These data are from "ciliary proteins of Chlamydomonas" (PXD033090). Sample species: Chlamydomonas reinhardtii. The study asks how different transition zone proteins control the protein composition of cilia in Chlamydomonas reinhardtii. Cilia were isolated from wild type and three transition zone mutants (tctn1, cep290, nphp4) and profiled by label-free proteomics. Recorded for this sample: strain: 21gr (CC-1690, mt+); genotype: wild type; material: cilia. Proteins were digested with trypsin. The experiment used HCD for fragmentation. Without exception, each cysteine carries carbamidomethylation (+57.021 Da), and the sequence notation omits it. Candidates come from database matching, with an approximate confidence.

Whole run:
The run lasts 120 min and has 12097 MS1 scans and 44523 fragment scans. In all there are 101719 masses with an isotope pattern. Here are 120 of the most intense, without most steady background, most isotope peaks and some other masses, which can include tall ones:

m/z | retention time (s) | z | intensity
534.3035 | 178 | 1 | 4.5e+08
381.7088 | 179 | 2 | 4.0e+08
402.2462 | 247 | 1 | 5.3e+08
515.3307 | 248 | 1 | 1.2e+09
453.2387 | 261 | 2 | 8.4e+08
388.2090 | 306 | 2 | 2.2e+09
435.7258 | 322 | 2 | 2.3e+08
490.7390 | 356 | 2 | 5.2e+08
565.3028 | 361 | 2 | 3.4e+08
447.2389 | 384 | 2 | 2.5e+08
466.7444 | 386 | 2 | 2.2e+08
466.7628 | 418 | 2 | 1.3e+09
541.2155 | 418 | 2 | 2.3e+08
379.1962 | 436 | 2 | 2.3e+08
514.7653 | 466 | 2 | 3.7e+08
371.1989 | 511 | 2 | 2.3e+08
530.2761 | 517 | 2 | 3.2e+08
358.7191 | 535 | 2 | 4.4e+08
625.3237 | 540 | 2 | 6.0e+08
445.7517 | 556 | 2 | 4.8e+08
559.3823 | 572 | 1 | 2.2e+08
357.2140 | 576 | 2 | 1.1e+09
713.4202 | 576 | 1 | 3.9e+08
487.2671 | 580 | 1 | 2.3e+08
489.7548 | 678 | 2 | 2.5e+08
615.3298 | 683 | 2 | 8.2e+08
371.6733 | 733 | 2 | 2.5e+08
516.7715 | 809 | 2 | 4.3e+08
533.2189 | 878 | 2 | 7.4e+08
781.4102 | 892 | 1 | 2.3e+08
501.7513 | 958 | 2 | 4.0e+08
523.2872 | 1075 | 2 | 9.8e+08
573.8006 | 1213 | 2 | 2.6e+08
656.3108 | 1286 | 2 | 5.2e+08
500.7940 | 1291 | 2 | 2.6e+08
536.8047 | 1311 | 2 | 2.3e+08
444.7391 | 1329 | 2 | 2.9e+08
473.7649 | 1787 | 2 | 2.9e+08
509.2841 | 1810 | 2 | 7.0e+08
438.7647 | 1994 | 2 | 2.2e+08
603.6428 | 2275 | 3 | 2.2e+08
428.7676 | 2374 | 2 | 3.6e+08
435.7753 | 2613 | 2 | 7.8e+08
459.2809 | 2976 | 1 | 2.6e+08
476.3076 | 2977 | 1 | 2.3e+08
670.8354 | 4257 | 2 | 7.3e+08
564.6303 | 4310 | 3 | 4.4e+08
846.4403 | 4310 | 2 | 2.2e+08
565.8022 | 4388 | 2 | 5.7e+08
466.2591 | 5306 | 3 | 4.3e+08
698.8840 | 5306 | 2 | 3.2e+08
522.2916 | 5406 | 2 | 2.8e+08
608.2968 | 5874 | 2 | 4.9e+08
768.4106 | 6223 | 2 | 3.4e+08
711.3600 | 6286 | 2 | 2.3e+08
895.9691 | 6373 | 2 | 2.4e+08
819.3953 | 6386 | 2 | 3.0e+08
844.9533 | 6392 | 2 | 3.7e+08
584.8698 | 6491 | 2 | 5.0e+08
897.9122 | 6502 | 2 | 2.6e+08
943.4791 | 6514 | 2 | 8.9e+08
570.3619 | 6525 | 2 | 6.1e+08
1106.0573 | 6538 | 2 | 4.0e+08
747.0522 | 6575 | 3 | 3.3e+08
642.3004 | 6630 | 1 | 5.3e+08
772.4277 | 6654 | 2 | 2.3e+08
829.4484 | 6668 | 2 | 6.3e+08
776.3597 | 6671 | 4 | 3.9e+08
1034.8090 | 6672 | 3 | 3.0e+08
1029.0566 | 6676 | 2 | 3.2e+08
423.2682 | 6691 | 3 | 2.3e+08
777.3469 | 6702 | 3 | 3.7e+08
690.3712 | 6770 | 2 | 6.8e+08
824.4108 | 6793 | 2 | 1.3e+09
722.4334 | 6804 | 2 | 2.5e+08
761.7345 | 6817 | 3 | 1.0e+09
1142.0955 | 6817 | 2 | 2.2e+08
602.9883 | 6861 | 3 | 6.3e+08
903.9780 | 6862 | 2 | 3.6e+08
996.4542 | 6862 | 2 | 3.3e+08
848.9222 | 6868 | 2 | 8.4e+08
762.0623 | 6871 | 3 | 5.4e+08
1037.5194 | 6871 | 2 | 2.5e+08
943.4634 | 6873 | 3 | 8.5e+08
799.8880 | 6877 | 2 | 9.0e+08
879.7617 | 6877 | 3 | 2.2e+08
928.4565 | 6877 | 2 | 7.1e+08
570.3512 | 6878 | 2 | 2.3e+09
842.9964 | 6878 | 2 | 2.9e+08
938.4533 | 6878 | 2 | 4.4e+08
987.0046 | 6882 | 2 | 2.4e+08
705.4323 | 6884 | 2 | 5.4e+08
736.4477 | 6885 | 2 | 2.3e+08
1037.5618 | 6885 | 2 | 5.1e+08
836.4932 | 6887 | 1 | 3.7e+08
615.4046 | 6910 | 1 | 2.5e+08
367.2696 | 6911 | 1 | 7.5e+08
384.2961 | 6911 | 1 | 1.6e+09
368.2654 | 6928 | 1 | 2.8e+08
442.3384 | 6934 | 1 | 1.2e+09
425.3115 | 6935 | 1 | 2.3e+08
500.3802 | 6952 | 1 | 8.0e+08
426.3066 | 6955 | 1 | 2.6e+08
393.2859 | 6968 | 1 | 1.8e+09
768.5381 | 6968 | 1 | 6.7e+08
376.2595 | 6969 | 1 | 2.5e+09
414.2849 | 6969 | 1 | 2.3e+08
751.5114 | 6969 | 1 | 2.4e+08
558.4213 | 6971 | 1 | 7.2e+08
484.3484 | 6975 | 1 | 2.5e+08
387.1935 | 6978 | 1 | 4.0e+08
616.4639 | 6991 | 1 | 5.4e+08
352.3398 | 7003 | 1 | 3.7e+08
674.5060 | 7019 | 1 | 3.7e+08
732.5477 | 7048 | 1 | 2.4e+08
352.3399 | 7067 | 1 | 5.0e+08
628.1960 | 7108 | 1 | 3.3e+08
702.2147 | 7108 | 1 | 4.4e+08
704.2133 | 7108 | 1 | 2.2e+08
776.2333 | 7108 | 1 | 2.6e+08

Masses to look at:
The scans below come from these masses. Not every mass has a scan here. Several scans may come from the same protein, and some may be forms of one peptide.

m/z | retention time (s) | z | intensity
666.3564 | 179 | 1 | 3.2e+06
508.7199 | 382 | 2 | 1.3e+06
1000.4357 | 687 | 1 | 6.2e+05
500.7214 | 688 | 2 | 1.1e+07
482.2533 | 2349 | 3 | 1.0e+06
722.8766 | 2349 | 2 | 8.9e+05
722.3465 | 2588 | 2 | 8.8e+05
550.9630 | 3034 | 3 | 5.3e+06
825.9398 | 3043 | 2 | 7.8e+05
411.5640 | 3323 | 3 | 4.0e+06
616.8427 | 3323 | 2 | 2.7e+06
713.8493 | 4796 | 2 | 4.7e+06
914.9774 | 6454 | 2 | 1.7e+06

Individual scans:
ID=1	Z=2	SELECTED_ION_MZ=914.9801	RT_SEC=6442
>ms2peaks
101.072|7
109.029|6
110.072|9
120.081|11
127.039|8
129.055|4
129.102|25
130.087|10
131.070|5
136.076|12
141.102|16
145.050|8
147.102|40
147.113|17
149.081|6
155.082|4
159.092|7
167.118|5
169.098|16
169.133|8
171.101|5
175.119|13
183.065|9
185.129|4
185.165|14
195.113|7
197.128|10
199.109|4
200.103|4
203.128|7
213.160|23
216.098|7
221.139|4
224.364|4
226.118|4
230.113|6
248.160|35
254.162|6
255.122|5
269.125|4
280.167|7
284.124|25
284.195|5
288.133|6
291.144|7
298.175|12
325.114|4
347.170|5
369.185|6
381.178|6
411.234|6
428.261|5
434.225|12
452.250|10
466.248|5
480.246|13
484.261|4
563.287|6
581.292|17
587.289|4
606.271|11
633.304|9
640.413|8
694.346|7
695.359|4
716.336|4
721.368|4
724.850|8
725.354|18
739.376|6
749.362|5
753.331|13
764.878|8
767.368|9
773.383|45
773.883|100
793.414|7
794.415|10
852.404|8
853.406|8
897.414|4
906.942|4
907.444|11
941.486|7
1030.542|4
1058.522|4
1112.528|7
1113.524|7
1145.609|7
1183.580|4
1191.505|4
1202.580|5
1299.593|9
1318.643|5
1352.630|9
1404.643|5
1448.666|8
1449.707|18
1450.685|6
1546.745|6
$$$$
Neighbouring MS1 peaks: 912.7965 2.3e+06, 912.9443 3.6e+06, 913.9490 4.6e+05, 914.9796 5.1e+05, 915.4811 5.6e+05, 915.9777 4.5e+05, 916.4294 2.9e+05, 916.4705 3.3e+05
Call: VLAPPGGGSQIVFGDADTK
Estimated confidence: 99%
From: SAP domain-containing protein (CHLRE_09g394065v5, A8J0A0)
Assignments:
m/z 101.07: imm Q
m/z 120.08: imm F
m/z 129.10: y1-H2O
m/z 130.09: y1-NH3
m/z 147.11: y1
m/z 185.17: a2
m/z 213.16: b2
m/z 248.16: y2
m/z 269.13: int. PGGG
m/z 284.20: b3
m/z 434.23: y4
m/z 606.27: y6
m/z 716.34: y15-NH3²⁺
m/z 724.85: y15²⁺
m/z 753.33: y7
m/z 764.88: y16-NH3²⁺
m/z 773.38: y16²⁺
m/z 852.40: y8
m/z 853.41: y8 iso1

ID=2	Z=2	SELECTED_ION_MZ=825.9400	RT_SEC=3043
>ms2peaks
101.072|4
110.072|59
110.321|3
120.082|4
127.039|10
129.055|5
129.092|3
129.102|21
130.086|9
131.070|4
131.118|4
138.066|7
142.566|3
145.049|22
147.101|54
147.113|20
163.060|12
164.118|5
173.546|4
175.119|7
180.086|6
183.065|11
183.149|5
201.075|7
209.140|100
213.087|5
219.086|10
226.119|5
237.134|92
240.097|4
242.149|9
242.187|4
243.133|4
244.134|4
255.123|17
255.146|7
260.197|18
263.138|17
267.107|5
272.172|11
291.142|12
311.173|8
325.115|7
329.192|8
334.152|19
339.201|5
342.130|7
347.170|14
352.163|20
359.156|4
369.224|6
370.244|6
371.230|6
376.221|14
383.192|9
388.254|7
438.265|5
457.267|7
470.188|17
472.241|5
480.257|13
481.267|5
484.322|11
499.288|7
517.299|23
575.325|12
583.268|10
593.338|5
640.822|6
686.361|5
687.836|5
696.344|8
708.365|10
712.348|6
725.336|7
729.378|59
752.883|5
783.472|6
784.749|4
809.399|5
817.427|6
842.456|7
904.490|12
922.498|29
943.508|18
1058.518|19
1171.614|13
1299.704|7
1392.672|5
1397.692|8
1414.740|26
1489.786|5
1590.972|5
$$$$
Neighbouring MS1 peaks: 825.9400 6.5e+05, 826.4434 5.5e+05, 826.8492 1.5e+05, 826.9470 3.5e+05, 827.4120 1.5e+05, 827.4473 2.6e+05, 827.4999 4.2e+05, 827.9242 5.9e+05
Call: HVDKLDTLPDEQLK
Estimated confidence: 99%
From: EF-hand domain-containing protein (CHLRE_01g034550v5, A0A2K3E6Z0)
Assignments:
m/z 101.07: imm Q
m/z 110.07: imm H
m/z 129.10: y1-H2O
m/z 130.09: y1-NH3
m/z 147.11: y1
m/z 209.14: a2
m/z 213.09: int. PD
m/z 237.13: b2
m/z 242.15: int. QL
m/z 242.19: y2-H2O
m/z 260.20: y2
m/z 334.15: b3-H2O
m/z 342.13: int. PDE
m/z 352.16: b3
m/z 370.24: y3-H2O
m/z 371.23: y3-NH3
m/z 388.25: y3
m/z 470.19: int. PDEQ
m/z 472.24: int. DKLD
m/z 480.26: b4
m/z 499.29: y4-H2O
m/z 517.30: y4
m/z 575.33: b5-H2O
m/z 583.27: int. PDEQL
m/z 593.34: b5
m/z 687.84: b12-NH3²⁺
m/z 696.34: b12²⁺
m/z 708.37: b6
m/z 712.35: y6-NH3
m/z 729.38: y6
m/z 752.88: b13²⁺
m/z 817.43: prec-NH3²⁺
m/z 842.46: y7
m/z 904.49: b8-H2O
m/z 922.50: b8
m/z 943.51: y8
m/z 1171.61: y10
m/z 1299.70: y11
m/z 1414.74: y12

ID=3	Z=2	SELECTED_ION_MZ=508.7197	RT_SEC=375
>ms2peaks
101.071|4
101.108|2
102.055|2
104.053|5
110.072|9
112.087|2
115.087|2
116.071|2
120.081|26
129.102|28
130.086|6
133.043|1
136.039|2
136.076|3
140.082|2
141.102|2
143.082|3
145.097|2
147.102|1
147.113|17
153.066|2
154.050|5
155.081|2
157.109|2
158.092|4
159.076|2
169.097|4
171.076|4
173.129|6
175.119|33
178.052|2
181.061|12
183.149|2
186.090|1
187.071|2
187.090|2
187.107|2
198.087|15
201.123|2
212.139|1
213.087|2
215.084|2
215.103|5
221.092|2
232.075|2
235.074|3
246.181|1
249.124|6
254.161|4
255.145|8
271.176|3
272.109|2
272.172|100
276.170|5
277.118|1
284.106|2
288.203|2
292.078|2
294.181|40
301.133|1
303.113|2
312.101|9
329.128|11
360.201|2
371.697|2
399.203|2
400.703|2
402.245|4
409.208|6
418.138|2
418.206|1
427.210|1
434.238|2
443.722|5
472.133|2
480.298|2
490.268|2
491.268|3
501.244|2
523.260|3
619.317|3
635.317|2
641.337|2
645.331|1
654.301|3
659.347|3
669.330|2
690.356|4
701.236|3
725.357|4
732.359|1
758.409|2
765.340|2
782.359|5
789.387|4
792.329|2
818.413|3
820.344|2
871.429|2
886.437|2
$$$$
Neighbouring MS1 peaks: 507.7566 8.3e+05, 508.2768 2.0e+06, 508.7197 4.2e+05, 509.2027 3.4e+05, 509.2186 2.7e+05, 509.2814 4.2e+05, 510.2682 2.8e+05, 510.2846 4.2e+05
Call: SM(ox)QMYANR
Estimated confidence: 90%
From: EF-hand domain-containing protein (CHLRE_01g034550v5, A0A2K3E6Z0)
Assignments:
m/z 101.07: imm Q
m/z 104.05: imm M
m/z 112.09: imm R-NH3
m/z 136.08: imm Y
m/z 157.11: y1-H2O
m/z 158.09: y1-NH3
m/z 171.08: b2-CH4SO
m/z 175.12: y1
m/z 235.07: b2
m/z 360.20: y3
m/z 523.26: y4
m/z 654.30: y5
m/z 765.34: y6-NH3
m/z 782.36: y6

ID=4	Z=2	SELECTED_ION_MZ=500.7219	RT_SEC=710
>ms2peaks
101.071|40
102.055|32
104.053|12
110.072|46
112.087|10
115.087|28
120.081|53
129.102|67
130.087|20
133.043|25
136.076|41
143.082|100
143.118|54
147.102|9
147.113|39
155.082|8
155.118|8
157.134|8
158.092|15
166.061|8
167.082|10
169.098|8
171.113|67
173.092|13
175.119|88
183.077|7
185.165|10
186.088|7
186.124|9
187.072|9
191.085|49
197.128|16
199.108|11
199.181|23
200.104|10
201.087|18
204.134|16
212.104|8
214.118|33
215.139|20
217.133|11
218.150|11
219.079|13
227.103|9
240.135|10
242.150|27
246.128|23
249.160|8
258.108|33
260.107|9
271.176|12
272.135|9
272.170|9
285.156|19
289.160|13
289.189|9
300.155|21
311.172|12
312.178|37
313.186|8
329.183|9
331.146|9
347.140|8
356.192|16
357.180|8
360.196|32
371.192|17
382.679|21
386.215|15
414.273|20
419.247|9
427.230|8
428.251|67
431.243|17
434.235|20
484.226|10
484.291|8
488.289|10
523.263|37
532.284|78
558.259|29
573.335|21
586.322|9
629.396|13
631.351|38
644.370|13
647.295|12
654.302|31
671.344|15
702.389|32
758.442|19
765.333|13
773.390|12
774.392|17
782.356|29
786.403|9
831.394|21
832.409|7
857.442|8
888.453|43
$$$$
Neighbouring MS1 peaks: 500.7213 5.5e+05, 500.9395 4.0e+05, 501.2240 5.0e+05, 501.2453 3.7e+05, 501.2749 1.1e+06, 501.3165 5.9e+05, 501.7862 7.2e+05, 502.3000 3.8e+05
Compared with scan 3, the neutral mass is about 16.00 Da lighter. Recurring here: that scan's y1, y3, y4, y5 and y6. Moved by the same mass: that scan's b2 to 219.08.
Call: SMQMYANR
Estimated confidence: 99%
From: EF-hand domain-containing protein (CHLRE_01g034550v5, A0A2K3E6Z0)
Assignments:
m/z 101.07: imm Q
m/z 104.05: imm M
m/z 112.09: imm R-NH3
m/z 136.08: imm Y
m/z 158.09: y1-NH3
m/z 175.12: y1
m/z 191.09: a2
m/z 219.08: b2
m/z 272.14: y2-NH3
m/z 289.16: y2
m/z 347.14: b3
m/z 360.20: y3
m/z 523.26: y4
m/z 654.30: y5
m/z 765.33: y6-NH3
m/z 782.36: y6
Likely also present: KKAEEEAAAAAAAAAK, charge 3, m/z 500.94; its peaks: y1 147.11, y2 218.15, y3 289.19, y7 573.34, b5 586.32, y8 644.37, b7 786.40

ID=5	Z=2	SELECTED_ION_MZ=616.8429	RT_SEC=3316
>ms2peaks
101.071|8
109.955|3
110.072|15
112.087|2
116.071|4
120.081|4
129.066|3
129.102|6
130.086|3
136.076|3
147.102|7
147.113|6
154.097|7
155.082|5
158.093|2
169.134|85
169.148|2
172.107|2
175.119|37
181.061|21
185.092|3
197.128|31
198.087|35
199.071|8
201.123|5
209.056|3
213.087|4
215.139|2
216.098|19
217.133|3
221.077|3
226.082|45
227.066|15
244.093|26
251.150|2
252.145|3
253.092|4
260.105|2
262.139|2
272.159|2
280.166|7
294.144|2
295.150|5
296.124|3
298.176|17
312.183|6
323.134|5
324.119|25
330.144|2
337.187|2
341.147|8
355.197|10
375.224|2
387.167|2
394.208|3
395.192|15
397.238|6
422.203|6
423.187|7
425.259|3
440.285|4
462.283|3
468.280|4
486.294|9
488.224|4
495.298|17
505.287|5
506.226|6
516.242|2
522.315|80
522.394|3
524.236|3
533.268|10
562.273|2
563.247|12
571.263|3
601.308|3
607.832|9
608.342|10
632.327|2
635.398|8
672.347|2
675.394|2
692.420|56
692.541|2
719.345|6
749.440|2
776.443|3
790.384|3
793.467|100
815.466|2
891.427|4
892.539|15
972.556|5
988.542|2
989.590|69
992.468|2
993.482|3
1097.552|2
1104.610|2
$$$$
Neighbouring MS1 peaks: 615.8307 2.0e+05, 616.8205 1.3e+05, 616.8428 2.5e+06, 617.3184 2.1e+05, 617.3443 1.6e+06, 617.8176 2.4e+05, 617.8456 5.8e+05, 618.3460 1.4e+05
Call: QDPVTGLPLHR
Estimated confidence: 99%
From: EF-hand domain-containing protein (CHLRE_01g034550v5, A0A2K3E6Z0)
Assignments:
m/z 101.07: a1
m/z 110.07: imm H
m/z 112.09: imm R-NH3
m/z 158.09: y1-NH3
m/z 169.13: int. PV-CO
m/z 175.12: y1
m/z 185.09: int. DP-CO
m/z 197.13: int. PV
m/z 201.12: int. VT
m/z 213.09: int. DP
m/z 216.10: a2
m/z 226.08: b2-H2O
m/z 227.07: b2-NH3
m/z 244.09: b2
m/z 251.15: int. LH
m/z 272.16: int. TGL
m/z 280.17: int. PVT-H2O
m/z 295.15: y2-NH3
m/z 298.18: int. PVT
m/z 323.13: b3-H2O
m/z 324.12: b3-NH3
m/z 341.15: b3
m/z 355.20: int. PVTG
m/z 397.24: y7²⁺
m/z 422.20: b4-H2O
m/z 423.19: b4-NH3
m/z 425.26: y3
m/z 468.28: int. PVTGL
m/z 486.29: y9-H2O²⁺
m/z 495.30: y9²⁺
m/z 505.29: y4-NH3
m/z 522.32: y4
m/z 524.24: b5-NH3
m/z 607.83: prec-H2O²⁺
m/z 635.40: y5
m/z 675.39: y6-NH3
m/z 692.42: y6
m/z 776.44: y7-NH3
m/z 793.47: y7
m/z 892.54: y8
m/z 972.56: y9-NH3
m/z 989.59: y9
m/z 1104.61: y10

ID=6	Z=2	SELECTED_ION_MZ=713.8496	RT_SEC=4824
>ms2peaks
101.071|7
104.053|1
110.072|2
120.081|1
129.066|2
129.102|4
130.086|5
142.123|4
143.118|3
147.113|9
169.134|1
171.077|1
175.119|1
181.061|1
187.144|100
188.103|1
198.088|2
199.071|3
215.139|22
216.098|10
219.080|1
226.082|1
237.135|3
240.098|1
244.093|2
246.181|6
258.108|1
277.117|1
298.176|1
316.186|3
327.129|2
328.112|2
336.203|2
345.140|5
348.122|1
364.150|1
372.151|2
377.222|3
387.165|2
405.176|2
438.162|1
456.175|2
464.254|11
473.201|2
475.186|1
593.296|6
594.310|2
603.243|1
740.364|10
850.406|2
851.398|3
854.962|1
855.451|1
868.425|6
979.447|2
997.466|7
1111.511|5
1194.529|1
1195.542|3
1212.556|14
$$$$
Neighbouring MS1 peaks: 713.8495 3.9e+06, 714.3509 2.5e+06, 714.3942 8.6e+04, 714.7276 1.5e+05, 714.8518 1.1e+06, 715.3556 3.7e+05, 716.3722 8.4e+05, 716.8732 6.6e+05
Call: TITNEQFESMVK
Estimated confidence: 99%
From: EF-hand domain-containing protein (CHLRE_01g034550v5, A0A2K3E6Z0)
Assignments:
m/z 101.07: imm Q
m/z 104.05: imm M
m/z 120.08: imm F
m/z 129.10: y1-H2O
m/z 130.09: y1-NH3
m/z 147.11: y1
m/z 187.14: a2
m/z 188.10: int. TN-CO
m/z 198.09: int. TN-H2O
m/z 215.14: b2
m/z 216.10: int. TN
m/z 219.08: int. SM
m/z 226.08: int. NE-H2O
m/z 240.10: int. EQ-H2O
m/z 244.09: int. NE
m/z 246.18: y2
m/z 258.11: int. EQ
m/z 277.12: int. FE
m/z 298.18: b3-H2O
m/z 316.19: b3
m/z 327.13: int. TNE-H2O
m/z 345.14: int. TNE
m/z 348.12: int. ESM
m/z 364.15: int. FES
m/z 372.15: int. NEQ
m/z 377.22: y3
m/z 387.17: int. EQF-H2O
m/z 405.18: int. EQF
m/z 464.25: y4
m/z 473.20: int. TNEQ
m/z 593.30: y5
m/z 740.36: y6
m/z 850.41: y7-H2O
m/z 851.40: y7-NH3
m/z 868.43: y7
m/z 979.45: y8-H2O
m/z 997.47: y8
m/z 1111.51: y9
m/z 1212.56: y10

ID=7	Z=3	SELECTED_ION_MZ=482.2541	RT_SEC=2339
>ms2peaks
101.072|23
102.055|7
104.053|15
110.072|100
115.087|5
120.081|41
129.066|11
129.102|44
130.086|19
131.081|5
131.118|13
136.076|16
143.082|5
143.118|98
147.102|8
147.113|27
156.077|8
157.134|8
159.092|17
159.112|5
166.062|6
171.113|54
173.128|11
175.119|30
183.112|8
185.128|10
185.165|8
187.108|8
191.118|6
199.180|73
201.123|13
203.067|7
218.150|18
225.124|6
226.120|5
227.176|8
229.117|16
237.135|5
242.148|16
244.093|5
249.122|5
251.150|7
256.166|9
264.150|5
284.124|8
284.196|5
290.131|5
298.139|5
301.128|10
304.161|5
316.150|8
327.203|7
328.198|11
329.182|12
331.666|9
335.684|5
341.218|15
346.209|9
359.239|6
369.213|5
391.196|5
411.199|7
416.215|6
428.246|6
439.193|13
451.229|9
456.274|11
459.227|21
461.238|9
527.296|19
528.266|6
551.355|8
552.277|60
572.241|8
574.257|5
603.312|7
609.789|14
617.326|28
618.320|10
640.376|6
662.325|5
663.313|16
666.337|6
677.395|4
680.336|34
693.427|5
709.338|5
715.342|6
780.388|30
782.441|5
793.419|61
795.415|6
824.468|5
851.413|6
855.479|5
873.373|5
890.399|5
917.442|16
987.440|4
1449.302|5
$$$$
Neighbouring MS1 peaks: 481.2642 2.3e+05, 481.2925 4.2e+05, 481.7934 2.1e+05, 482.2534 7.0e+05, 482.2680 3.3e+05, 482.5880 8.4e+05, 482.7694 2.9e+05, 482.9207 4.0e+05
Call: IIDSVHYGVDQAK
Estimated confidence: 99%
From: EF-hand domain-containing protein (CHLRE_01g034550v5, A0A2K3E6Z0)
Assignments:
m/z 101.07: imm Q
m/z 110.07: imm H
m/z 129.10: y1-H2O
m/z 130.09: y1-NH3
m/z 136.08: imm Y
m/z 147.11: y1
m/z 199.18: a2
m/z 201.12: y2-NH3
m/z 218.15: y2
m/z 227.18: b2
m/z 298.14: int. IDS-H2O
m/z 316.15: int. IDS
m/z 328.20: y3-H2O
m/z 329.18: y3-NH3
m/z 346.21: y3
m/z 439.19: int. DSVH
m/z 459.23: y8²⁺
m/z 461.24: y4
m/z 552.28: y10²⁺
m/z 609.79: y11²⁺
m/z 617.33: y6
m/z 666.34: y12²⁺
m/z 780.39: y7
m/z 917.44: y8

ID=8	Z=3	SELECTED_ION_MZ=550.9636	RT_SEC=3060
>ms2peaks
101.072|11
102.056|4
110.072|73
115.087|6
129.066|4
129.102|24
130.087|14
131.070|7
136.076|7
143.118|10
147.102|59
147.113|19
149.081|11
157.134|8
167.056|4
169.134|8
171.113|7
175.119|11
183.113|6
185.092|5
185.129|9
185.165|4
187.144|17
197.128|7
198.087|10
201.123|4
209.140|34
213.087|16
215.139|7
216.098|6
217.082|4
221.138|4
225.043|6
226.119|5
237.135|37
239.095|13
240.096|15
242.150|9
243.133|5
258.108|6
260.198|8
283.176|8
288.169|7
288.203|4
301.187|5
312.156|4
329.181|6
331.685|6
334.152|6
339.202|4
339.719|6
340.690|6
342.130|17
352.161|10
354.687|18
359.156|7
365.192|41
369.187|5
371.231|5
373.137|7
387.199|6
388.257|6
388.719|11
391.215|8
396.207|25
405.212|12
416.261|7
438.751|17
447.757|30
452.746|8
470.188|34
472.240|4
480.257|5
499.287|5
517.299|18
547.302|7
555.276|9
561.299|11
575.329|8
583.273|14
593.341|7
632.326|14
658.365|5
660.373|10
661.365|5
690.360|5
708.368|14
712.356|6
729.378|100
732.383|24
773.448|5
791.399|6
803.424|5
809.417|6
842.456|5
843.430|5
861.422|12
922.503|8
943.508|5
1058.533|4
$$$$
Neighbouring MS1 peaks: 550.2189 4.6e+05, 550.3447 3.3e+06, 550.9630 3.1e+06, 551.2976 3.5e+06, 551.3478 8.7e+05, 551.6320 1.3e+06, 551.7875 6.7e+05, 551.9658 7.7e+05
The same neutral mass as scan 2, in a different charge state and at about the same time. Shared peaks include scan 2's b8, y1, y2, y3, y4, y6, y7 and y8.
Call: HVDKLDTLPDEQLK
Estimated confidence: 99%
From: EF-hand domain-containing protein (CHLRE_01g034550v5, A0A2K3E6Z0)
Assignments:
m/z 101.07: imm Q
m/z 102.06: imm E
m/z 110.07: imm H
m/z 129.10: y1-H2O
m/z 130.09: y1-NH3
m/z 147.11: y1
m/z 185.09: int. PD-CO
m/z 187.14: int. TL-CO
m/z 197.13: int. TL-H2O
m/z 209.14: a2
m/z 213.09: int. PD
m/z 215.14: int. TL
m/z 217.08: int. DT
m/z 237.14: b2
m/z 240.10: int. EQ-H2O
m/z 242.15: int. QL
m/z 258.11: int. EQ
m/z 260.20: y2
m/z 288.17: b5-H2O²⁺
m/z 334.15: b3-H2O
m/z 342.13: int. PDE
m/z 352.16: b3
m/z 354.69: b6²⁺
m/z 365.19: y6²⁺
m/z 371.23: y3-NH3
m/z 373.14: int. DEQ
m/z 388.26: y3
m/z 396.21: b7-H2O²⁺
m/z 405.21: b7²⁺
m/z 452.75: b8-H2O²⁺
m/z 470.19: int. PDEQ
m/z 472.24: int. DKLD
m/z 480.26: b4
m/z 499.29: y4-H2O
m/z 517.30: y4
m/z 575.33: b5-H2O
m/z 583.27: int. PDEQL
m/z 593.34: b5
m/z 632.33: y5
m/z 690.36: b6-H2O
m/z 708.37: b6
m/z 712.36: y6-NH3
m/z 729.38: y6
m/z 791.40: b7-H2O
m/z 809.42: b7
m/z 842.46: y7
m/z 922.50: b8
m/z 943.51: y8
m/z 1058.53: y9

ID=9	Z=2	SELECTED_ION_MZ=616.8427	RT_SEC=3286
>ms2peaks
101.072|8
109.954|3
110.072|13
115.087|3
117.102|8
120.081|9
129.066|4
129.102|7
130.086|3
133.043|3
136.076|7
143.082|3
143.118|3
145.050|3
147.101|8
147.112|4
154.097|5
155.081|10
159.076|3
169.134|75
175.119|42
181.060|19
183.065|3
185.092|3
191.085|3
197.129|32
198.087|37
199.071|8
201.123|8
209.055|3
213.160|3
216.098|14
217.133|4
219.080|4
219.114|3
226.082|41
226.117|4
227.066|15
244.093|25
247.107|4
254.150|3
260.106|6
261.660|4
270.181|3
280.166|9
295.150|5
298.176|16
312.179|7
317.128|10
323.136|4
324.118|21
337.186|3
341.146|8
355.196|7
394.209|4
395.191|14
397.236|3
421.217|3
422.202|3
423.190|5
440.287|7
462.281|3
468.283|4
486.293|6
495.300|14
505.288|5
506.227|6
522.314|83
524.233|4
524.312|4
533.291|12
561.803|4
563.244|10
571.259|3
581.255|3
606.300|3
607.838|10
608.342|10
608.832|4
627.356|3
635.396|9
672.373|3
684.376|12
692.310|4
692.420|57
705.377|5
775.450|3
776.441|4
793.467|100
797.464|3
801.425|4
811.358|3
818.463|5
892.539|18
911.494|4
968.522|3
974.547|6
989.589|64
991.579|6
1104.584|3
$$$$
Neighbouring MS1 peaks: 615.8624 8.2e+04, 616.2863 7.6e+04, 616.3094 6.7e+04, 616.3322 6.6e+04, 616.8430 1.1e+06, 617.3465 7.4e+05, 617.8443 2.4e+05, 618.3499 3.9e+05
The same precursor as scan 5. Recurring here: that scan's y4, y5, y6, y7, y7²⁺, y8, y9 and y9²⁺.
Call: QDPVTGLPLHR
Estimated confidence: 99%
From: EF-hand domain-containing protein (CHLRE_01g034550v5, A0A2K3E6Z0)
Assignments:
m/z 101.07: a1
m/z 110.07: imm H
m/z 159.08: int. TG
m/z 169.13: int. PV-CO
m/z 175.12: y1
m/z 197.13: int. PV
m/z 201.12: int. VT
m/z 216.10: a2
m/z 226.08: b2-H2O
m/z 227.07: b2-NH3
m/z 244.09: b2
m/z 280.17: int. PVT-H2O
m/z 295.15: y2-NH3
m/z 298.18: int. PVT
m/z 312.18: y2
m/z 323.14: b3-H2O
m/z 324.12: b3-NH3
m/z 341.15: b3
m/z 355.20: int. PVTG
m/z 397.24: y7²⁺
m/z 422.20: b4-H2O
m/z 423.19: b4-NH3
m/z 468.28: int. PVTGL
m/z 486.29: y9-H2O²⁺
m/z 495.30: y9²⁺
m/z 505.29: y4-NH3
m/z 522.31: y4
m/z 524.23: b5-NH3
m/z 581.26: b6-NH3
m/z 607.84: prec-H2O²⁺
m/z 608.34: prec-H2O²⁺ iso1
m/z 635.40: y5
m/z 692.42: y6
m/z 775.45: y7-H2O
m/z 776.44: y7-NH3
m/z 793.47: y7
m/z 892.54: y8
m/z 989.59: y9

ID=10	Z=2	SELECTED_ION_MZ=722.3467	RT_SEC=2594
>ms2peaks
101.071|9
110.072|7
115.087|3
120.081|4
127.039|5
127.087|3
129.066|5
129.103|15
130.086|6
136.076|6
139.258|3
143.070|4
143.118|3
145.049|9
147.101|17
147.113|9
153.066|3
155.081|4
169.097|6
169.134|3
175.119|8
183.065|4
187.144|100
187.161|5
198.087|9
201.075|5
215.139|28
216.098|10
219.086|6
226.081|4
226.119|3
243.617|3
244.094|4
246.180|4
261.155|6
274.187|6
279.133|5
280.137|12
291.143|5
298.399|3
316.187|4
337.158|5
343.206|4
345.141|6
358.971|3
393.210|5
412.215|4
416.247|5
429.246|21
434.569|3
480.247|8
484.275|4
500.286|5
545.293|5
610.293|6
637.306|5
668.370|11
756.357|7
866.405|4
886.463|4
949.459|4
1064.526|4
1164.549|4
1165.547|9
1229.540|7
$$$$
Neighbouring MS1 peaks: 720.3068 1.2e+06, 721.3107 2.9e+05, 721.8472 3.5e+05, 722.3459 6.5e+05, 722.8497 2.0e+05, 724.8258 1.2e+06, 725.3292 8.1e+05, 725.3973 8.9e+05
Call: TITNEQFESM(ox)VK at M+1
Estimated confidence: 98%
From: EF-hand domain-containing protein (CHLRE_01g034550v5, A0A2K3E6Z0)
Assignments:
m/z 101.07: imm Q
m/z 120.08: imm F
m/z 129.10: y1-H2O
m/z 130.09: y1-NH3
m/z 147.11: y1
m/z 187.14: a2
m/z 215.14: b2
m/z 246.18: y2
m/z 316.19: b3
m/z 345.14: int. TNE
m/z 393.21: y3
m/z 412.22: b4-H2O
m/z 416.25: y4-CH4SO
m/z 480.25: y4
m/z 545.29: y5-CH4SO
m/z 756.36: y6
m/z 866.41: y7-H2O
m/z 949.46: y8-CH4SO
m/z 1164.55: y10-CH4SO
m/z 1165.55: y10-CH4SO iso1

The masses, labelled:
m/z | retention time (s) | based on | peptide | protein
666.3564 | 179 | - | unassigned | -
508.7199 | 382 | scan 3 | SM(ox)QMYANR | EF-hand domain-containing protein (A0A2K3E6Z0)
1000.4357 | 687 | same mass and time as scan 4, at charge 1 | SMQMYANR | EF-hand domain-containing protein (A0A2K3E6Z0)
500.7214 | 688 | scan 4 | SMQMYANR | EF-hand domain-containing protein (A0A2K3E6Z0)
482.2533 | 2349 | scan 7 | IIDSVHYGVDQAK | EF-hand domain-containing protein (A0A2K3E6Z0)
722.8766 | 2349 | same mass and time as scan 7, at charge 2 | IIDSVHYGVDQAK | EF-hand domain-containing protein (A0A2K3E6Z0)
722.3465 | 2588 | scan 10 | TITNEQFESM(ox)VK at M+1 | EF-hand domain-containing protein (A0A2K3E6Z0)
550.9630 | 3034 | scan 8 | HVDKLDTLPDEQLK | EF-hand domain-containing protein (A0A2K3E6Z0)
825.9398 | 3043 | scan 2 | HVDKLDTLPDEQLK | EF-hand domain-containing protein (A0A2K3E6Z0)
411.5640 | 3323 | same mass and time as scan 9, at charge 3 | QDPVTGLPLHR | EF-hand domain-containing protein (A0A2K3E6Z0)
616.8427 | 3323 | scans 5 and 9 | QDPVTGLPLHR | EF-hand domain-containing protein (A0A2K3E6Z0)
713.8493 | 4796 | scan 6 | TITNEQFESMVK | EF-hand domain-containing protein (A0A2K3E6Z0)
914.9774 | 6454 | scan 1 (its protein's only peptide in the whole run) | VLAPPGGGSQIVFGDADTK | SAP domain-containing protein (A8J0A0) (rests on one peptide)

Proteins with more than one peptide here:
- Scans 2, 3, 4, 5, 6, 7, 8, 9 and 10: 5 peptides of EF-hand domain-containing protein (CHLRE_01g034550v5, A0A2K3E6Z0). These scans cover residues 19-32, 67-90, 113-120 and 161-172 of its 176 residues.